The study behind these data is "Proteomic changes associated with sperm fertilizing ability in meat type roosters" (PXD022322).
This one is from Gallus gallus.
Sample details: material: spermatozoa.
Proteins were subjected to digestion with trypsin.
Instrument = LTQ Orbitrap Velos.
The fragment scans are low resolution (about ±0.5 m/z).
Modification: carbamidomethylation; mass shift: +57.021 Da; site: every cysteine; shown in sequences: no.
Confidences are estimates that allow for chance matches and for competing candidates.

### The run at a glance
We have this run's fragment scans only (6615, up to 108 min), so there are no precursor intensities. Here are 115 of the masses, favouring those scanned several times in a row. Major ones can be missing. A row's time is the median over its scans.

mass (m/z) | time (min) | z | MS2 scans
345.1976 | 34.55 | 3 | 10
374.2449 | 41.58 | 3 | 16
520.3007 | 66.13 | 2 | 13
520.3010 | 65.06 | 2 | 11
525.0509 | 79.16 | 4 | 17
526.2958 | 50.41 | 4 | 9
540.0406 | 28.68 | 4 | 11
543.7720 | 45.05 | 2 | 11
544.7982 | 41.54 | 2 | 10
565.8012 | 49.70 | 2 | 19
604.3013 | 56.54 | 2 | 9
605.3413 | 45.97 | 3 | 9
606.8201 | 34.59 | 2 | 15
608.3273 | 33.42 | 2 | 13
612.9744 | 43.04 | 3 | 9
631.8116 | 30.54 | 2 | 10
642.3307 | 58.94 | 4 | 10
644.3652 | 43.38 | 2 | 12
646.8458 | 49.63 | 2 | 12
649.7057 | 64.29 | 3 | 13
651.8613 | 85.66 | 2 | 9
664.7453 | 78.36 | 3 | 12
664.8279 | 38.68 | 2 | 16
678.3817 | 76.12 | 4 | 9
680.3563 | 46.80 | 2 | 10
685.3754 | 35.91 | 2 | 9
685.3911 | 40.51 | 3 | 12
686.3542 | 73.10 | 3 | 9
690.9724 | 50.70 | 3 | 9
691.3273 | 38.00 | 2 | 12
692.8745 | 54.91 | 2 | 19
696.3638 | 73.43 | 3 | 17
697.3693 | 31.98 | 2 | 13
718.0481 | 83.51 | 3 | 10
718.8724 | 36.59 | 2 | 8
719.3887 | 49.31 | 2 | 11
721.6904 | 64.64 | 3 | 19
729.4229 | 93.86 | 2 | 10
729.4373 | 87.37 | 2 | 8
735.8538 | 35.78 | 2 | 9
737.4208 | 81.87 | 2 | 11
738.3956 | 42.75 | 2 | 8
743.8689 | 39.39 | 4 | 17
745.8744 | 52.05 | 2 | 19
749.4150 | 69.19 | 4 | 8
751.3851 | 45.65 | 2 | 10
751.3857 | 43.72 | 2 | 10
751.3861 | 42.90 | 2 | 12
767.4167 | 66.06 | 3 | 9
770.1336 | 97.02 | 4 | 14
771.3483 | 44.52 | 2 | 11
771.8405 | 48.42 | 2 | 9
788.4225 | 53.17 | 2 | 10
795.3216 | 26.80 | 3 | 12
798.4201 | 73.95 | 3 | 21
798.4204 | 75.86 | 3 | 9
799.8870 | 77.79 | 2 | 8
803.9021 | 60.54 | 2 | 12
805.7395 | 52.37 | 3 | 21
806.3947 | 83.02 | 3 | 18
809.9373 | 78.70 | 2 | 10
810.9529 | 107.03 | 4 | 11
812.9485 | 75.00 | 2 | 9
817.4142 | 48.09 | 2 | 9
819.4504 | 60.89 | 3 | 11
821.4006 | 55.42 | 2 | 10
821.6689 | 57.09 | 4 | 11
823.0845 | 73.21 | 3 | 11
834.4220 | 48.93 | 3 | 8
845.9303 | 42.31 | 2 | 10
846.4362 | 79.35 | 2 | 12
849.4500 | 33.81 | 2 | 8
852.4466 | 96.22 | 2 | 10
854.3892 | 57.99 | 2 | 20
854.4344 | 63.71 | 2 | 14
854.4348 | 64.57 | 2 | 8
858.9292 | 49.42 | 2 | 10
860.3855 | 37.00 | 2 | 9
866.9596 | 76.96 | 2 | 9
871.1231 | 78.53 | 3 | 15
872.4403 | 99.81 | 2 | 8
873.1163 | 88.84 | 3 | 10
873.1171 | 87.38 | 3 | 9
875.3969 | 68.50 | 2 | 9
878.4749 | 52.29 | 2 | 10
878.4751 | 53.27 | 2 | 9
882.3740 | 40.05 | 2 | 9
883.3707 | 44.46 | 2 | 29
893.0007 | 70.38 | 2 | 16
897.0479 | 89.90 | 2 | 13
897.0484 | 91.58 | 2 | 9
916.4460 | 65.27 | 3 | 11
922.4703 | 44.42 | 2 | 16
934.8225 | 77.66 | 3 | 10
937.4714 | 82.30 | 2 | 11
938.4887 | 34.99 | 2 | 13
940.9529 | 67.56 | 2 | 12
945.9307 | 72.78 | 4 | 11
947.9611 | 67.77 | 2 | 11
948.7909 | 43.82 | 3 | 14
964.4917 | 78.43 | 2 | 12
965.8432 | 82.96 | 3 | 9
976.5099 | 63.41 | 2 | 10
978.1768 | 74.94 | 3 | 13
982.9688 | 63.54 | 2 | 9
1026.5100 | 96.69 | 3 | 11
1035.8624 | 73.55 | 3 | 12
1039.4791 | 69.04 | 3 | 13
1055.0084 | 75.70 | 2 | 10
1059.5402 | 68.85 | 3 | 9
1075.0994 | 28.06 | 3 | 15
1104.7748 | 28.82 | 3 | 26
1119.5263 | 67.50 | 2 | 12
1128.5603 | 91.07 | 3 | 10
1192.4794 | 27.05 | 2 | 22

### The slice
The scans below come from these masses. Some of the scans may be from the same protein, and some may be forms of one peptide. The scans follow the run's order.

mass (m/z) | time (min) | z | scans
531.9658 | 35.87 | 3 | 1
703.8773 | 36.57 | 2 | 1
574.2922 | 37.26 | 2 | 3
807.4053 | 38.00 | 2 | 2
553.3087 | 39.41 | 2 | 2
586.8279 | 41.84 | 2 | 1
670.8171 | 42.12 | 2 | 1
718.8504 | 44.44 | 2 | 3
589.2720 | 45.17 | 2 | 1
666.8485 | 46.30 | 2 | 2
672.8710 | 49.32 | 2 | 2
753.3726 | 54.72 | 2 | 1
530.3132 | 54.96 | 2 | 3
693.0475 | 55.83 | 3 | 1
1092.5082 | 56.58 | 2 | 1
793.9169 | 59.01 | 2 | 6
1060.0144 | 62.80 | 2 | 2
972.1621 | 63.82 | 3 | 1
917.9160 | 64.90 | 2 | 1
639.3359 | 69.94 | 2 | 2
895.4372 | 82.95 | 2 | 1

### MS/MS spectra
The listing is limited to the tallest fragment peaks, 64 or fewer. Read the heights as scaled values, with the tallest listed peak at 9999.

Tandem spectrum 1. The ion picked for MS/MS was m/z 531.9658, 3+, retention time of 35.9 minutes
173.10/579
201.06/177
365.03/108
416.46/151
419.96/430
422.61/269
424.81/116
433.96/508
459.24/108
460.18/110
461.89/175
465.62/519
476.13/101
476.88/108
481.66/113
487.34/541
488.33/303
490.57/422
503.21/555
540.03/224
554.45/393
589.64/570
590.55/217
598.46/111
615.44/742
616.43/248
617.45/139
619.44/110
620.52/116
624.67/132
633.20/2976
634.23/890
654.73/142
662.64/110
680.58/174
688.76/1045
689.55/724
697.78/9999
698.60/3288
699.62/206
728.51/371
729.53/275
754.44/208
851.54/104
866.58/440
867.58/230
Marked peaks:
  487.34 y4
  615.44 y5
  728.51 y6
  540.03 y9++
  633.20 y11++
  697.78 y12++
  866.58 b8
  490.57 b9++
  554.45 b10++
  173.10 a2
  688.76 y12-H2O++ or y12-NH3++
  616.43 y5 iso1
  867.58 b8 iso1
ID: SLESVRGHLQAQLR - secure

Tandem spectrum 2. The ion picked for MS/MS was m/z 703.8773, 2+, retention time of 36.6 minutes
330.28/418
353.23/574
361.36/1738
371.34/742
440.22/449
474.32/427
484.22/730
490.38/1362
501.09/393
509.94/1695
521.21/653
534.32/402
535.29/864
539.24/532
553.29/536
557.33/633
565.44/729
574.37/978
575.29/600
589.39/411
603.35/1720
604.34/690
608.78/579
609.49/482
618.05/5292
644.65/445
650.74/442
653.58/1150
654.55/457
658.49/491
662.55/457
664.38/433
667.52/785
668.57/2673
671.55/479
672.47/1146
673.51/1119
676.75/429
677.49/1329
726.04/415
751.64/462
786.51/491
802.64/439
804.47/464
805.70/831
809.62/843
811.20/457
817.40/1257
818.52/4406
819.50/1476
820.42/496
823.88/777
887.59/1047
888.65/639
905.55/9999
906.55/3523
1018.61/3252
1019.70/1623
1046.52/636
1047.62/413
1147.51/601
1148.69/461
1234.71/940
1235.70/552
Marked peaks:
  361.36 y3
  490.38 y4
  603.35 y5
  818.52 y7
  905.55 y8
  1018.61 y9
  509.94 y9++
  574.37 y10++
  1234.71 y11
  618.05 y11++
  653.58 y12++
  589.39 b6
  804.47 b8
  1046.52 b10
  672.47 y6-H2O
  887.59 y8-H2O
  371.34 b4-H2O
  484.22 b5-H2O
  786.51 b8-H2O
  474.32 a5
  604.34 y5 iso1
  819.50 y7 iso1
  888.65 y8-H2O iso1
  906.55 y8 iso1
  1019.70 y9 iso1
  1047.62 b10 iso1
  1235.70 y11 iso1
ID: TASELSKSLESVR - secure

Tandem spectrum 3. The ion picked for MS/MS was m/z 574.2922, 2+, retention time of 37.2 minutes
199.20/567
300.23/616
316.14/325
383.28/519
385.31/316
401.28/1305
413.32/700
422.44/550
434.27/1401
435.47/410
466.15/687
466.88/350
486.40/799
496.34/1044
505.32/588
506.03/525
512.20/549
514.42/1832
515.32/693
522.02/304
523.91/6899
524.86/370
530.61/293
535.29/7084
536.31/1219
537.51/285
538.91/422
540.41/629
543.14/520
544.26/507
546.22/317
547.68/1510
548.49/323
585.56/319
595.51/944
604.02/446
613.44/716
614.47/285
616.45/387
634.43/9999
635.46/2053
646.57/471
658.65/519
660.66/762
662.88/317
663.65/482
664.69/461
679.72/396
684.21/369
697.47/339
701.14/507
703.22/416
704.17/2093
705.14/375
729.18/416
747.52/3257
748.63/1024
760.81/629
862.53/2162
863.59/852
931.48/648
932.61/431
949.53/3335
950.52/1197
Marked peaks:
  434.27 y3
  535.29 y4
  634.43 y5
  747.52 y6
  862.53 y7
  949.53 y8
  523.91 y9++
  199.20 b2
  401.28 b4
  514.42 b5
  613.44 b6
  616.45 y5-H2O
  931.48 y8-H2O
  383.28 b4-H2O
  496.34 b5-H2O
  595.51 b6-H2O
  435.47 y3 iso1
  515.32 b5 iso1
  536.31 y4 iso1
  614.47 b6 iso1
  635.46 y5 iso1
  748.63 y6 iso1
  863.59 y7 iso1
  950.52 y8 iso1
ID: TPSDIVTCVR - secure

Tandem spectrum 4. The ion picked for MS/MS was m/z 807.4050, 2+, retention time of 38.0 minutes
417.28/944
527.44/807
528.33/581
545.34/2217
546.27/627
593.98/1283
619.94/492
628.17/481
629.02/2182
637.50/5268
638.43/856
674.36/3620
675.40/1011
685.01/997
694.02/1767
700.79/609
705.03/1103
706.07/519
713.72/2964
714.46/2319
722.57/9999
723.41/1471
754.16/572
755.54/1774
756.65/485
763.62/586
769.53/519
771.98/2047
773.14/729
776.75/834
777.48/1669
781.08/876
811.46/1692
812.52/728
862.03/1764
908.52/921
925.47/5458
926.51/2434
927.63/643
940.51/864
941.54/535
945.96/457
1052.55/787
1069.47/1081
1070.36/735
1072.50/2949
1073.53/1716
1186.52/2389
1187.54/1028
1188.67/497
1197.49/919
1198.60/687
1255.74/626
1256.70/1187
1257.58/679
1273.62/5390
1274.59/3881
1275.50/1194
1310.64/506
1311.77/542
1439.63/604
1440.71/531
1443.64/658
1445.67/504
Marked peaks:
  417.28 y3
  545.34 y4
  674.36 y5
  811.46 y6
  925.47 y7
  1072.50 y8
  1186.52 y9
  593.98 y9++
  1273.62 y10
  637.50 y10++
  694.02 y11++
  1443.64 y12
  722.57 y12++
  771.98 y13++
  940.51 b9
  1069.47 b10
  1197.49 b11
  1310.64 b12
  1439.63 b13
  908.52 y7-NH3
  1255.74 y10-H2O
  685.01 y11-H2O++
  1052.55 b10-NH3
  546.27 y4 iso1
  675.40 y5 iso1
  812.52 y6 iso1
  926.51 y7 iso1
  941.54 b9 iso1
  1070.36 b10 iso1
  1073.53 y8 iso1
  1187.54 y9 iso1
  1198.60 b11 iso1
  1274.59 y10 iso1
  1440.71 b13 iso1
ID: AVGISNFNHEQIER - secure

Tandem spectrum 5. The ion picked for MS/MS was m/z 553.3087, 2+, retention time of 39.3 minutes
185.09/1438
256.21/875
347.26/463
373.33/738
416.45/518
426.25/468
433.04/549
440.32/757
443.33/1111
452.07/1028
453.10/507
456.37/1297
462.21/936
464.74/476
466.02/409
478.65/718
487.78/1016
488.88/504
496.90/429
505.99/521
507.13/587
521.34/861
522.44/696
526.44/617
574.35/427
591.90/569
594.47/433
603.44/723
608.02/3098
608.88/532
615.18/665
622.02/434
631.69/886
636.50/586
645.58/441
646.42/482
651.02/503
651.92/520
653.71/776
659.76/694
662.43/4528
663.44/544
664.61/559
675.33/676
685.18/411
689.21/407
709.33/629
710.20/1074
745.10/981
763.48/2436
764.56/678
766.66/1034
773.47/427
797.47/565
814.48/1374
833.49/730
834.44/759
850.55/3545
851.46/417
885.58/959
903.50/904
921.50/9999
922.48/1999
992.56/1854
Marked peaks:
  347.26 y3
  462.21 y4
  662.43 y6
  763.48 y7
  850.55 y8
  921.50 y9
  992.56 y10
  496.90 y10++
  185.09 b2
  256.21 b3
  833.49 y8-NH3
  903.50 y9-H2O
  487.78 y10-H2O++
  426.25 b5-H2O
  663.44 y6 iso1
  764.56 y7 iso1
  851.46 y8 iso1
  922.48 y9 iso1
ID: IAASTLSDISK - secure

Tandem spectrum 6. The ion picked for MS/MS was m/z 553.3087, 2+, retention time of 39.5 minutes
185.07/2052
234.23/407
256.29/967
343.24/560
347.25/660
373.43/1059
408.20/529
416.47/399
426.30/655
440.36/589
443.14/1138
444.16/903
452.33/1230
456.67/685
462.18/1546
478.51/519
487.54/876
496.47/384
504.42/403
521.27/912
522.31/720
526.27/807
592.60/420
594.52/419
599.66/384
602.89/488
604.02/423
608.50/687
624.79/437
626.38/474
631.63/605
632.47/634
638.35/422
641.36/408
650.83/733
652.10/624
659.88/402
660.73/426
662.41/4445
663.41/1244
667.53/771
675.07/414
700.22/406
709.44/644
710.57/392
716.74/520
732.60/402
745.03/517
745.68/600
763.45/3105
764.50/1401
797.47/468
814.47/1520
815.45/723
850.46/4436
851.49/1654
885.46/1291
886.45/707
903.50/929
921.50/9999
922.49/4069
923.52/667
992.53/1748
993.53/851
Same precursor as scan 5 and at about the same time. Shared peaks include that scan's b3, y3, y4, y6, y7, y8, y9 and y10.
Marked peaks:
  234.23 y2
  347.25 y3
  462.18 y4
  662.41 y6
  763.45 y7
  850.46 y8
  921.50 y9
  992.53 y10
  185.07 b2
  256.29 b3
  343.24 b4
  373.43 y7-H2O++
  903.50 y9-H2O
  452.33 y9-H2O++
  426.30 b5-H2O
  626.38 b7-H2O
  663.41 y6 iso1
  764.50 y7 iso1
  851.49 y8 iso1
  922.49 y9 iso1
  993.53 y10 iso1
ID: IAASTLSDISK - secure

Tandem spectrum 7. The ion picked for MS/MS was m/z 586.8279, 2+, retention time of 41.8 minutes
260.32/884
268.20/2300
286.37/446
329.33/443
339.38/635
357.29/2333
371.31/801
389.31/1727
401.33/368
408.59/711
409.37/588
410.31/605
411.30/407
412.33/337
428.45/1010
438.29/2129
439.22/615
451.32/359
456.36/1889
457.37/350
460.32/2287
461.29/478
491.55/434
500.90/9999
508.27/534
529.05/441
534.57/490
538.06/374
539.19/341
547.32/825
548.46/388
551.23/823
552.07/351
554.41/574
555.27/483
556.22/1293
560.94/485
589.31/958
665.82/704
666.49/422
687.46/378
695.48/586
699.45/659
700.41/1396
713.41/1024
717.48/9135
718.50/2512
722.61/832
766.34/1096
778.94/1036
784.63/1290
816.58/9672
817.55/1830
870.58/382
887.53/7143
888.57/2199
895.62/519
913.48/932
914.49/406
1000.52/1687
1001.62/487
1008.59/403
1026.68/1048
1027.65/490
Marked peaks:
  260.32 y2
  389.31 y3
  460.32 y4
  589.31 y5
  717.48 y6
  816.58 y7
  887.53 y8
  1000.52 y9
  500.90 y9++
  357.29 b4
  456.36 b5
  713.41 b7
  784.63 b8
  913.48 b9
  1026.68 b10
  371.31 y3-H2O
  699.45 y6-H2O
  700.41 y6-NH3
  870.58 y8-NH3
  268.20 b3-H2O
  339.38 b4-H2O
  438.29 b5-H2O
  695.48 b7-H2O
  895.62 b9-H2O
  1008.59 b10-H2O
  329.33 a4
  439.22 b5-H2O iso1
  457.37 b5 iso1
  461.29 y4 iso1
  718.50 y6 iso1
  817.55 y7 iso1
  888.57 y8 iso1
  914.49 b9 iso1
  1001.62 y9 iso1
  1027.65 b10 iso1
ID: ATLAVQEAELK - secure

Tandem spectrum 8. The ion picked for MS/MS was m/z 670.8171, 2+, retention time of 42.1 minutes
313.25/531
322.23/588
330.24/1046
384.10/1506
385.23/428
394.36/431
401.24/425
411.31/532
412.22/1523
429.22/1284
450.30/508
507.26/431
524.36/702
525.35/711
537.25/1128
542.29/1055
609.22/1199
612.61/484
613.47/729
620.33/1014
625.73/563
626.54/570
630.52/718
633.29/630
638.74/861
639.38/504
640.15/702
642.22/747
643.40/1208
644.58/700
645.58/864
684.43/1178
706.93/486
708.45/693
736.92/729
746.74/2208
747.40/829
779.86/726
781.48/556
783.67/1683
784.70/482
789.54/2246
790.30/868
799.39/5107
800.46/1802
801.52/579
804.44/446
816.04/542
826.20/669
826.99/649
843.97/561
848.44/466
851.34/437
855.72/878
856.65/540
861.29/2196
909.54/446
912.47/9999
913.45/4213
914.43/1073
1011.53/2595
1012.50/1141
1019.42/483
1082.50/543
Marked peaks:
  322.23 y2
  450.30 y3
  537.25 y4
  684.43 y5
  799.39 y6
  912.47 y7
  1011.53 y8
  1082.50 y9
  330.24 b4
  429.22 b5
  542.29 b6
  804.44 b8
  1019.42 b10
  313.25 b4-NH3
  411.31 b5-H2O
  412.22 b5-NH3
  524.36 b6-H2O
  525.35 b6-NH3
  639.38 b7-H2O
  401.24 a5
  800.46 y6 iso1
  913.45 y7 iso1
  1012.50 y8 iso1
ID: SGNAVLDM(+15.99)SQFR - secure

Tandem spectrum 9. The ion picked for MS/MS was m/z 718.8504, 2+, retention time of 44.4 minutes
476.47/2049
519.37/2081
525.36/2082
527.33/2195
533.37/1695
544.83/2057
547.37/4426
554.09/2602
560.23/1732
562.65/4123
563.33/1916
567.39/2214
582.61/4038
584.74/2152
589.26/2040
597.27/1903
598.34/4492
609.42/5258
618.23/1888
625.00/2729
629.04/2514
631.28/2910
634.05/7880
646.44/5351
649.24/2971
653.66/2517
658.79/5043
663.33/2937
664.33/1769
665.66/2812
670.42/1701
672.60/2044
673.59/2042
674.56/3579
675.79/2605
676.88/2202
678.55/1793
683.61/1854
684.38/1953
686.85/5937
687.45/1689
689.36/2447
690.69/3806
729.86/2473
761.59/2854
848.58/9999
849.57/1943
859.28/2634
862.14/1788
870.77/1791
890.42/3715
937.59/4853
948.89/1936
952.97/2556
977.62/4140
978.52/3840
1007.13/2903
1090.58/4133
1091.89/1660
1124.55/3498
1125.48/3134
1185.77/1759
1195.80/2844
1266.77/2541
Marked peaks:
  476.47 y4
  547.37 y5
  646.44 y6
  761.59 y7
  848.58 y8
  977.62 y9
  1124.55 y10
  598.34 y11++
  1266.77 y12
  634.05 y12++
  690.69 y13++
  589.26 b6
  890.42 b9
  1090.58 b11
  849.57 y8 iso1
  1125.48 y10 iso1
ID: GIAAM(+15.99)ESDVAELSK - secure

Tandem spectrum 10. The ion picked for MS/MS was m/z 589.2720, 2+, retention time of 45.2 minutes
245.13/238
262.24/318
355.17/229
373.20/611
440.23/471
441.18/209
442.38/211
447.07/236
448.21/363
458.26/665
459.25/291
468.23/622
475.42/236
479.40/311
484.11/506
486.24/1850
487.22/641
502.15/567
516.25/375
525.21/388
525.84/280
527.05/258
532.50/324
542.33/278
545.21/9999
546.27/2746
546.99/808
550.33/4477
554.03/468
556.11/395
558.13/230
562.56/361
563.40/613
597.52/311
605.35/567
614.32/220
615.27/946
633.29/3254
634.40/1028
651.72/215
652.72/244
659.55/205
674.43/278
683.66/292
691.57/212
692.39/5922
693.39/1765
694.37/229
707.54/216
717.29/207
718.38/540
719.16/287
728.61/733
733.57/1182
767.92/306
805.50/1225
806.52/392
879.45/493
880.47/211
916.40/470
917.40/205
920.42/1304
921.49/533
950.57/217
Marked peaks:
  262.24 y2
  448.21 y4
  545.21 y5
  692.39 y6
  805.50 y7
  920.42 y8
  373.20 b4
  486.24 b5
  633.29 b6
  916.40 b9
  245.13 y2-NH3
  355.17 b4-H2O
  468.23 b5-H2O
  615.27 b6-H2O
  487.22 b5 iso1
  546.27 y5 iso1
  634.40 b6 iso1
  693.39 y6 iso1
  806.52 y7 iso1
  917.40 b9 iso1
  921.49 y8 iso1
ID: AGEDLFPADDK - secure

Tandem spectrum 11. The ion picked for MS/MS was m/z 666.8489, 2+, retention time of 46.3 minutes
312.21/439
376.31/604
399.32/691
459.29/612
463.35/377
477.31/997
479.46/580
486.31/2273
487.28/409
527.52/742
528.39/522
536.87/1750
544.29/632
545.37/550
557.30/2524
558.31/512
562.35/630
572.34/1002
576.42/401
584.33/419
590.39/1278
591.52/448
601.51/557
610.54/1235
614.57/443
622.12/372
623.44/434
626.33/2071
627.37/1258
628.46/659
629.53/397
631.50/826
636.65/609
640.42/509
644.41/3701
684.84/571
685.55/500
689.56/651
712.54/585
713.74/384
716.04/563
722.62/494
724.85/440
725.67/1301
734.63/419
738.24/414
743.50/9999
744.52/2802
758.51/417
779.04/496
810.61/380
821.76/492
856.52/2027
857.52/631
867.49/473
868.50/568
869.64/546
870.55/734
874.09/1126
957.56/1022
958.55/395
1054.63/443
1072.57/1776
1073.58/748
Marked peaks:
  399.32 y3
  486.31 y4
  557.30 y5
  644.41 y6
  743.50 y7
  856.52 y8
  957.56 y9
  1072.57 y10
  610.54 y11++
  376.31 b3
  477.31 b4
  590.39 b5
  689.56 b6
  626.33 y6-H2O
  459.29 b4-H2O
  572.34 b5-H2O
  758.51 b7-H2O
  562.35 a5
  487.28 y4 iso1
  558.31 y5 iso1
  591.52 b5 iso1
  744.52 y7 iso1
  857.52 y8 iso1
  958.55 y9 iso1
  1073.58 y10 iso1
ID: LFDTLVSASHSR - secure

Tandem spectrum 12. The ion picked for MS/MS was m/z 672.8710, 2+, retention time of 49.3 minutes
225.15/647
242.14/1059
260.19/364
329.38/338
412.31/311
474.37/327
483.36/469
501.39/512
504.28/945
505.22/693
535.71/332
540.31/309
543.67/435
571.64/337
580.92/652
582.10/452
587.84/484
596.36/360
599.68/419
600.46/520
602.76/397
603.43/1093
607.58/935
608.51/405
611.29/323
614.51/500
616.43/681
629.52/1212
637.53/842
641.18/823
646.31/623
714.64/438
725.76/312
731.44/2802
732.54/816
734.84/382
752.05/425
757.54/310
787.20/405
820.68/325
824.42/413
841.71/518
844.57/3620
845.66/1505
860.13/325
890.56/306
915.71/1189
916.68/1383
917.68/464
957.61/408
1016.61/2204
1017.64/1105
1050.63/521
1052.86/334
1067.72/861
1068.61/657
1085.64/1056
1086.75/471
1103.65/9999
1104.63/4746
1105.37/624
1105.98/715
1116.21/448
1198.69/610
Marked peaks:
  260.19 y2
  504.28 y4
  603.43 y5
  731.44 y6
  844.57 y7
  915.71 y8
  1016.61 y9
  1103.65 y10
  616.43 y11++
  242.14 b2
  329.38 b3
  501.39 b5
  614.51 b6
  1085.64 b10
  1198.69 b11
  607.58 y11-H2O++
  225.15 b2-NH3
  412.31 b4-H2O
  483.36 b5-H2O
  596.36 b6-H2O
  824.42 b8-NH3
  1067.72 b10-H2O
  732.54 y6 iso1
  845.66 y7 iso1
  1017.64 y9 iso1
  1086.75 b10 iso1
  1104.63 y10 iso1
ID: LQSTALQVDELK - secure

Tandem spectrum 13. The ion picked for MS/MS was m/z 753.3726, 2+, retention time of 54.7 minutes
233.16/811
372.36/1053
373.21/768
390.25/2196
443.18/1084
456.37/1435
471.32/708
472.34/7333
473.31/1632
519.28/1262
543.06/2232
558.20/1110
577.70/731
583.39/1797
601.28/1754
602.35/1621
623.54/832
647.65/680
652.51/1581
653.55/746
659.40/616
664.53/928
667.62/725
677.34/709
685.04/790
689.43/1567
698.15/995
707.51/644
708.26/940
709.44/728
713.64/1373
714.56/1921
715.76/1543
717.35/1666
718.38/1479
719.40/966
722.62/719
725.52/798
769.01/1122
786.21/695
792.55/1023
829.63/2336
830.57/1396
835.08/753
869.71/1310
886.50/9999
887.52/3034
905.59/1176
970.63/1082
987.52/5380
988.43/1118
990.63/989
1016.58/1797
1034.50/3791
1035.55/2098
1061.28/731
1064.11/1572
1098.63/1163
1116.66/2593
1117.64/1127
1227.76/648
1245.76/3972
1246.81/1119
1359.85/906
Marked peaks:
  472.34 y4
  601.28 y5
  714.56 y6
  829.63 y7
  886.50 y8
  987.52 y9
  1116.66 y10
  1245.76 y11
  623.54 y11++
  390.25 b3
  519.28 b4
  677.34 b6
  905.59 b8
  1034.50 b9
  583.39 y5-H2O
  1098.63 y10-H2O
  1227.76 y11-H2O
  372.36 b3-H2O
  659.40 b6-H2O
  1016.58 b9-H2O
  233.16 a2
  473.31 y4 iso1
  830.57 y7 iso1
  887.52 y8 iso1
  988.43 y9 iso1
  1035.55 b9 iso1
  1117.64 y10 iso1
  1246.81 y11 iso1
ID: FLEETGDIEPEVK - secure

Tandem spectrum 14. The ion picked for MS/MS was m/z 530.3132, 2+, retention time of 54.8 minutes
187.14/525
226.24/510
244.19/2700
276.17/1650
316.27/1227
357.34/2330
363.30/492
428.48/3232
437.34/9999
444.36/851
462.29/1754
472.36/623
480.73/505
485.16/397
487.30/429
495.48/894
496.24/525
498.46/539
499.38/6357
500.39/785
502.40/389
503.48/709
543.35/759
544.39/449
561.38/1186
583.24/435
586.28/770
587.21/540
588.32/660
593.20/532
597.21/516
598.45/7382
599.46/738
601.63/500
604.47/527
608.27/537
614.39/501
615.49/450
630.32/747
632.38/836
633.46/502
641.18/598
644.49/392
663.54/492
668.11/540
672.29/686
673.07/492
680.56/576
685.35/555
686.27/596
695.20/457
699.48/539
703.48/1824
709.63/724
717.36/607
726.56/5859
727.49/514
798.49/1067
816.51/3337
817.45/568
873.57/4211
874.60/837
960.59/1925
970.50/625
Marked peaks:
  244.19 y2
  357.34 y3
  428.48 y4
  499.38 y5
  598.45 y6
  726.56 y7
  873.57 y8
  437.34 y8++
  960.59 y9
  187.14 b2
  462.29 b4
  561.38 b5
  632.38 b6
  703.48 b7
  816.51 b8
  226.24 y2-H2O
  316.27 b3-H2O
  444.36 b4-H2O
  543.35 b5-H2O
  614.39 b6-H2O
  685.35 b7-H2O
  798.49 b8-H2O
  500.39 y5 iso1
  599.46 y6 iso1
  727.49 y7 iso1
  817.45 b8 iso1
  874.60 y8 iso1
ID: VSFQVAALPK - secure

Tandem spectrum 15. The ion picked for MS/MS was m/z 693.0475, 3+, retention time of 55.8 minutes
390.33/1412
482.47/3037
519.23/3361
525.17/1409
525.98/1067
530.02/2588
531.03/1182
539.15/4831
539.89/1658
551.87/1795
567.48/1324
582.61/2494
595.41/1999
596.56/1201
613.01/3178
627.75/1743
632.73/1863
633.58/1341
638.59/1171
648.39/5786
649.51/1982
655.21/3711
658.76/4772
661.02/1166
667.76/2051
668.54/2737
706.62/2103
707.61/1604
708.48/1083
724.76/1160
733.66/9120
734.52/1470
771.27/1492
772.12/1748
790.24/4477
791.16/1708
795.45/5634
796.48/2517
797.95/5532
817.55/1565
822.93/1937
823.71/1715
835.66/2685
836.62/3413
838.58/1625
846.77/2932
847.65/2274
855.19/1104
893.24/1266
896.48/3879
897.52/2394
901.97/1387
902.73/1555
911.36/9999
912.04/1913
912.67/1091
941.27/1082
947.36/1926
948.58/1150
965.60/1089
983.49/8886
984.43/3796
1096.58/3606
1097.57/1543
Marked peaks:
  390.33 y3
  519.23 y4
  648.39 y5
  795.45 y6
  896.48 y7
  983.49 y8
  1096.58 y9
  613.01 y10++
  733.66 y12++
  790.24 y13++
  846.77 y14++
  911.36 y15++
  595.41 b5-NH3
  482.47 b8-H2O++
  582.61 b10-H2O++
  706.62 b12-H2O++
  649.51 y5 iso1
  796.48 y6 iso1
  897.52 y7 iso1
  984.43 y8 iso1
  1097.57 y9 iso1
ID: QKELLLQKLSTFEETNR - secure

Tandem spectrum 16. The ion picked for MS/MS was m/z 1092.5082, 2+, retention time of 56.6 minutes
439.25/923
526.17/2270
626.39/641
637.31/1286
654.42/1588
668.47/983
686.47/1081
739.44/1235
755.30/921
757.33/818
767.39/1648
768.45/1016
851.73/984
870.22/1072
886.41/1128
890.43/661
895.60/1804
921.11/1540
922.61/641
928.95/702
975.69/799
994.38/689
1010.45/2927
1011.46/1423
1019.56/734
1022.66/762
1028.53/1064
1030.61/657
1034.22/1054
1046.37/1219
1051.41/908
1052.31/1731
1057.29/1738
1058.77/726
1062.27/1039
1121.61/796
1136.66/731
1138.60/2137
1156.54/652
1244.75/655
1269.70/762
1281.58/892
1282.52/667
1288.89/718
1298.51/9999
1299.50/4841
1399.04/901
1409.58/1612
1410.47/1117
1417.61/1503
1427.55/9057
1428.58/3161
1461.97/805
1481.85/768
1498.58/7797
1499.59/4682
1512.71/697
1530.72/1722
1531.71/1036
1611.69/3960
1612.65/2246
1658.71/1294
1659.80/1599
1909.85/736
Marked peaks:
  439.25 y3
  526.17 y4
  654.42 y5
  767.39 y6
  895.60 y7
  1010.45 y8
  1138.60 y9
  1298.51 y10
  1427.55 y11
  1498.58 y12
  1611.69 y13
  921.11 y15++
  686.47 b6
  757.33 b7
  886.41 b8
  1046.37 b9
  1417.61 b12
  1530.72 b13
  1658.71 b14
  637.31 y5-NH3
  1121.61 y9-NH3
  1281.58 y10-NH3
  1409.58 y11-H2O
  668.47 b6-H2O
  739.44 b7-H2O
  1028.53 b9-H2O
  1156.54 b10-H2O
  1512.71 b13-H2O
  768.45 y6 iso1
  1011.46 y8 iso1
  1282.52 y10-NH3 iso1
  1299.50 y10 iso1
  1410.47 y11-H2O iso1
  1428.58 y11 iso1
  1499.59 y12 iso1
  1531.71 b13 iso1
  1612.65 y13 iso1
  1659.80 b14 iso1
ID: ITETQLAECQDQLQSYEK - secure

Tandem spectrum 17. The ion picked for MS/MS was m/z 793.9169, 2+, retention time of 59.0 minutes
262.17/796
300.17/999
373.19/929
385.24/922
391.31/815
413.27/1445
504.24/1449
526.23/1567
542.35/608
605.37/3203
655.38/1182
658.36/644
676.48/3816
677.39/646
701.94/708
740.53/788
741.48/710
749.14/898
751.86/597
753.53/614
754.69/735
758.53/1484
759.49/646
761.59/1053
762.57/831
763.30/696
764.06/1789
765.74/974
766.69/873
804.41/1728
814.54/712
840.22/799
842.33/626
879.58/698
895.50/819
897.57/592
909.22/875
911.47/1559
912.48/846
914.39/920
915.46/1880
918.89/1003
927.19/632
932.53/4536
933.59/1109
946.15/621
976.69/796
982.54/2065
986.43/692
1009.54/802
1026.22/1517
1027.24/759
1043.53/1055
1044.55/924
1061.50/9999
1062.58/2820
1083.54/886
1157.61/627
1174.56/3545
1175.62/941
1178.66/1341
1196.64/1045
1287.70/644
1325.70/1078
Marked peaks:
  262.17 y2
  391.31 y3
  504.24 y4
  605.37 y5
  676.48 y6
  804.41 y7
  932.53 y8
  1061.50 y9
  1174.56 y10
  1287.70 y11
  701.94 y12++
  300.17 b3
  413.27 b4
  526.23 b5
  655.38 b6
  911.47 b8
  982.54 b9
  1083.54 b10
  1196.64 b11
  1325.70 b12
  373.19 y3-H2O
  658.36 y6-H2O
  915.46 y8-NH3
  1043.53 y9-H2O
  1157.61 y10-NH3
  1178.66 b11-H2O
  385.24 a4
  677.39 y6 iso1
  912.48 b8 iso1
  933.59 y8 iso1
  1062.58 y9 iso1
  1175.62 y10 iso1
ID: IADLLEQQATLEDK - secure

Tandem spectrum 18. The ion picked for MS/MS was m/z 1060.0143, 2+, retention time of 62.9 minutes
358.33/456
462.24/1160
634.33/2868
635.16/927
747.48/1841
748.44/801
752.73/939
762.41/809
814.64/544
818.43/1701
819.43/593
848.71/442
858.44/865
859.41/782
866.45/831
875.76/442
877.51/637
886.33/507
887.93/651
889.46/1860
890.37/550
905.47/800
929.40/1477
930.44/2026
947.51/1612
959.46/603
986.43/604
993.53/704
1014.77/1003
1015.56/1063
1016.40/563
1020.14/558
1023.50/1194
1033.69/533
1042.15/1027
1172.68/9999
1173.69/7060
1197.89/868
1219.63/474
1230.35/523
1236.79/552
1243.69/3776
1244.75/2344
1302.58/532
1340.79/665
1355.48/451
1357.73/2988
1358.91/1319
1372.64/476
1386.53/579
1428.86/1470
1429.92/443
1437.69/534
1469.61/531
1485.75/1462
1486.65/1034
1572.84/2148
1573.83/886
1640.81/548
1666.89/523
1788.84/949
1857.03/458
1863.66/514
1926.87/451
Marked peaks:
  462.24 y4
  634.33 y6
  747.48 y7
  818.43 y8
  889.46 y9
  1172.68 y11
  1243.69 y12
  1357.73 y13
  1428.86 y14
  1572.84 y16
  762.41 b8
  947.51 b10
  1372.64 b14
  1485.75 b15
  358.33 y3-NH3
  1340.79 y13-NH3
  1015.56 y20-H2O++
  858.44 b9-H2O
  929.40 b10-H2O
  930.44 b10-NH3
  1640.81 b17-NH3
  1857.03 b19-NH3
  1926.87 b20-H2O
  635.16 y6 iso1
  748.44 y7 iso1
  819.43 y8 iso1
  890.37 y9 iso1
  1173.69 y11 iso1
  1244.75 y12 iso1
  1358.91 y13 iso1
  1429.92 y14 iso1
  1486.65 b15 iso1
  1573.83 y16 iso1
ID: AIM(+15.99)QSGSANAPWAAITASEAR - secure

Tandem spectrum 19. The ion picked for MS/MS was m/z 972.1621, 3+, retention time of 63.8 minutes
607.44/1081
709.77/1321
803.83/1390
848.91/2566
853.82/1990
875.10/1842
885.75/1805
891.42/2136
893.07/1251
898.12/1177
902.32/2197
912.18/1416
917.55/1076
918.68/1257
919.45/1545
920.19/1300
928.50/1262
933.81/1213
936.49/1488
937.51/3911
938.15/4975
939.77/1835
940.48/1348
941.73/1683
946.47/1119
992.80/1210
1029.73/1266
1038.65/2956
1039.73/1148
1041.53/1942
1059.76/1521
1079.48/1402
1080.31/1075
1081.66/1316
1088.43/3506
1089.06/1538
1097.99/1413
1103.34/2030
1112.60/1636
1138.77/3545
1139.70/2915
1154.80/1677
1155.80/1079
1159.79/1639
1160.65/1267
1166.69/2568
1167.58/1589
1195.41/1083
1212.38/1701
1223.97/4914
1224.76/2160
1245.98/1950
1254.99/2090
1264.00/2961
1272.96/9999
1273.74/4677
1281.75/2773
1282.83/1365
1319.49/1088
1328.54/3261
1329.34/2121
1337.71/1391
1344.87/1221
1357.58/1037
Marked peaks:
  607.44 y5
  891.42 y8
  992.80 y9
  1079.48 y10
  1166.69 y11
  1281.75 y12
  803.83 y15++
  902.32 y17++
  937.51 y18++
  1038.65 y20++
  1103.34 y21++
  1159.79 y22++
  1223.97 y23++
  1272.96 y24++
  1041.53 b9
  1112.60 b10
  875.10 b16++
  918.68 b17++
  1097.99 b21++
  1154.80 b22++
  1328.54 b25++
  1080.31 y10 iso1
  1167.58 y11 iso1
  1282.83 y12 iso1
ID: KIEPELESDAPVTSHDSSTNGLISFIK - secure

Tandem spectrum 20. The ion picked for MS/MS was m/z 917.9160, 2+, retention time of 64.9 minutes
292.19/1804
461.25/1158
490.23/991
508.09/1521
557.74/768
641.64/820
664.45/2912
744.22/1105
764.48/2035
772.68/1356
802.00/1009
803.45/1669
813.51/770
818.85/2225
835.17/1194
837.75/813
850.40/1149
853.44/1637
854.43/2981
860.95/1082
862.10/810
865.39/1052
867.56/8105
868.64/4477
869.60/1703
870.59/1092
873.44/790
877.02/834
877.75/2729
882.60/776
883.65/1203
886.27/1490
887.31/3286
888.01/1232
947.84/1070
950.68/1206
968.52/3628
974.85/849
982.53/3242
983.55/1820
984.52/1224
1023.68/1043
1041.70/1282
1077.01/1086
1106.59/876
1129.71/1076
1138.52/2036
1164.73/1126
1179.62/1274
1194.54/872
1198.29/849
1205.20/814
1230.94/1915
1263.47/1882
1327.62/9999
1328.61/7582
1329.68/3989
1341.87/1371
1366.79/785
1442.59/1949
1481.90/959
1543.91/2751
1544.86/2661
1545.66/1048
Marked peaks:
  641.64 y5
  867.56 y7
  982.53 y8
  1129.71 y9
  1327.62 y11
  664.45 y11++
  1442.59 y12
  1543.91 y13
  772.68 y13++
  292.19 b2
  508.09 b4
  853.44 b7
  968.52 b8
  1194.54 b10
  850.40 y7-NH3
  490.23 b4-H2O
  868.64 y7 iso1
  983.55 y8 iso1
  1328.61 y11 iso1
  1544.86 y13 iso1
ID: YQTDPTFDPEFIM(+15.99)SK - secure

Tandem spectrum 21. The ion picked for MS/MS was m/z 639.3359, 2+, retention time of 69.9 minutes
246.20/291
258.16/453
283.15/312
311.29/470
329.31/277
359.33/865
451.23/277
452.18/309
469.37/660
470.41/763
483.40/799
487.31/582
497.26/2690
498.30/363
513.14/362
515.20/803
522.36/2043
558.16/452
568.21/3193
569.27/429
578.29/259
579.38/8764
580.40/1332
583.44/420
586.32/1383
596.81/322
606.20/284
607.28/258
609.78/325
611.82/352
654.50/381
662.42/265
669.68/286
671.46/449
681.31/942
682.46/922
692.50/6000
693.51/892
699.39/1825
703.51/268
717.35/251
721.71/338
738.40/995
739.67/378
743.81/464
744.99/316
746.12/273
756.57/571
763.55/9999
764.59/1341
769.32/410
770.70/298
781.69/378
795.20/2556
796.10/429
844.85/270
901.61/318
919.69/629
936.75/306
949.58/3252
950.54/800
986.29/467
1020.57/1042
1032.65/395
Marked peaks:
  246.20 y2
  359.33 y3
  522.36 y4
  579.38 y5
  692.50 y6
  763.55 y7
  949.58 y8
  1020.57 y9
  258.16 b3
  329.31 b4
  515.20 b5
  586.32 b6
  699.39 b7
  756.57 b8
  1032.65 b10
  311.29 b4-H2O
  497.26 b5-H2O
  568.21 b6-H2O
  681.31 b7-H2O
  738.40 b8-H2O
  487.31 a5
  569.27 b6-H2O iso1
  580.40 y5 iso1
  693.51 y6 iso1
  764.59 y7 iso1
  950.54 y8 iso1
ID: EGAAWALGYIAR - secure

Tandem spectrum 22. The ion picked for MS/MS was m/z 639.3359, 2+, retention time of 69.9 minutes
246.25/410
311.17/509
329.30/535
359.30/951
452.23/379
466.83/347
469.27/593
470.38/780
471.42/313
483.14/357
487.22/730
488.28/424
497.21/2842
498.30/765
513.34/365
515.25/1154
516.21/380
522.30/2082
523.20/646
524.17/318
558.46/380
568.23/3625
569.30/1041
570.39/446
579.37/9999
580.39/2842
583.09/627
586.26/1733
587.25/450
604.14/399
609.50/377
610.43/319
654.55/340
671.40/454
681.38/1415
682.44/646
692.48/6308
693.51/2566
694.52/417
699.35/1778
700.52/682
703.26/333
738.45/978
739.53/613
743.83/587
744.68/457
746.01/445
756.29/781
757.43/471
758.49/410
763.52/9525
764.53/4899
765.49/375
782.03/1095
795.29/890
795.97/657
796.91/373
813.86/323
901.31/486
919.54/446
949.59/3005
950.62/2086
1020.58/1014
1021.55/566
The same precursor as scan 21 and at about the same time. Recurring here: that scan's y2, y3, y4, y5, y6, y7, y8 and y9.
Marked peaks:
  246.25 y2
  359.30 y3
  522.30 y4
  579.37 y5
  692.48 y6
  763.52 y7
  949.59 y8
  1020.58 y9
  329.30 b4
  515.25 b5
  586.26 b6
  699.35 b7
  756.29 b8
  919.54 b9
  311.17 b4-H2O
  497.21 b5-H2O
  568.23 b6-H2O
  681.38 b7-H2O
  738.45 b8-H2O
  487.22 a5
  671.40 a7
  498.30 b5-H2O iso1
  516.21 b5 iso1
  523.20 y4 iso1
  569.30 b6-H2O iso1
  580.39 y5 iso1
  587.25 b6 iso1
  682.44 b7-H2O iso1
  693.51 y6 iso1
  700.52 b7 iso1
  739.53 b8-H2O iso1
  757.43 b8 iso1
  764.53 y7 iso1
  950.62 y8 iso1
  1021.55 y9 iso1
ID: EGAAWALGYIAR - secure

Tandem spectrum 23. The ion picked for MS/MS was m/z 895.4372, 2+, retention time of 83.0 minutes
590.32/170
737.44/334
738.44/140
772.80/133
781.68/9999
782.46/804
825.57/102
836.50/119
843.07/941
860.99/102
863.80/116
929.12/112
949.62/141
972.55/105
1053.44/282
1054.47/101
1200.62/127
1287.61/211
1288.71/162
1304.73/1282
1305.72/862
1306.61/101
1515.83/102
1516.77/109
Marked peaks:
  590.32 y5
  737.44 y6
  1304.73 y11
  781.68 y13++
  1053.44 b9
  1200.62 b10
  1287.61 y11-NH3
  738.44 y6 iso1
  1054.47 b9 iso1
  1288.71 y11-NH3 iso1
  1305.72 y11 iso1
ID: DIPCPEELVFTVDQK - secure

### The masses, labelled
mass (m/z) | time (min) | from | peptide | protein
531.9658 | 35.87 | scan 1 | SLESVRGHLQAQLR | ODF2
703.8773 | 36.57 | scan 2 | TASELSKSLESVR | ODF2
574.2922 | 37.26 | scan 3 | TPSDIVTCVR | OAT
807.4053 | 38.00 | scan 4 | AVGISNFNHEQIER | AKR1B1
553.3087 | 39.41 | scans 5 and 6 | IAASTLSDISK | SPAG6
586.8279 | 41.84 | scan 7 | ATLAVQEAELK | DNAH17
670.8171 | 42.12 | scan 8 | SGNAVLDM(+15.99)SQFR | CROT
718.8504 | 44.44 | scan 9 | GIAAM(+15.99)ESDVAELSK | DNAH17
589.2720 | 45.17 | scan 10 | AGEDLFPADDK | AKR1B1
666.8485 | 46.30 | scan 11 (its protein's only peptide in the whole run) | LFDTLVSASHSR | EFCAB1 (rests on one peptide)
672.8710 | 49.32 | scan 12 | LQSTALQVDELK | DNAH17
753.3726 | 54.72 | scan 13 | FLEETGDIEPEVK | DNAH17
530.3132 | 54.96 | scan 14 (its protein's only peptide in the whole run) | VSFQVAALPK | RIDA (rests on one peptide)
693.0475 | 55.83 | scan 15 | QKELLLQKLSTFEETNR | ODF2
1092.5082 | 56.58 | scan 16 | ITETQLAECQDQLQSYEK | ODF2
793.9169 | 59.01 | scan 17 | IADLLEQQATLEDK | ODF2
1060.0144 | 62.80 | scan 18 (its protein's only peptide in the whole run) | AIM(+15.99)QSGSANAPWAAITASEAR | BCHE (rests on one peptide)
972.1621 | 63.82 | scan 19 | KIEPELESDAPVTSHDSSTNGLISFIK | GPI
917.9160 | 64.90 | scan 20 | YQTDPTFDPEFIM(+15.99)SK | DNAH17
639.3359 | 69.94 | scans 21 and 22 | EGAAWALGYIAR | SPAG6
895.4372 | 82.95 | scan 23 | DIPCPEELVFTVDQK | CROT

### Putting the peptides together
- Scans 1, 2, 15, 16 and 17: 5 peptides of Outer dense fiber protein 2 (ODF2, Q5ZKK5). These scans cover residues 249-265, 332-352, 467-480 and 603-620 of its 822 residues.
- Scans 4 and 10: 2 peptides of aldose reductase (AKR1B1, A0A8V0YJV4). These scans cover residues 244-254 and 282-295 of its 442 residues.
- Scans 5, 6, 21 and 22: 2 peptides of Sperm associated antigen 6 (SPAG6, A0A8V0XJ10). These scans cover residues 161-172 and 204-214 of its 526 residues.
- Scans 7, 9, 12, 13 and 20: 5 peptides of Dynein axonemal heavy chain 17 (DNAH17, A0A8V1ALF6). These scans cover residues 1231-1244, 2962-2974, 3042-3064 and 3210-3224 of its 4452 residues.
- Scans 8 and 23: 2 peptides of Peroxisomal carnitine O-octanoyltransferase (CROT, A0A8V0XIT0). These scans cover residues 149-160 and 361-375 of its 612 residues.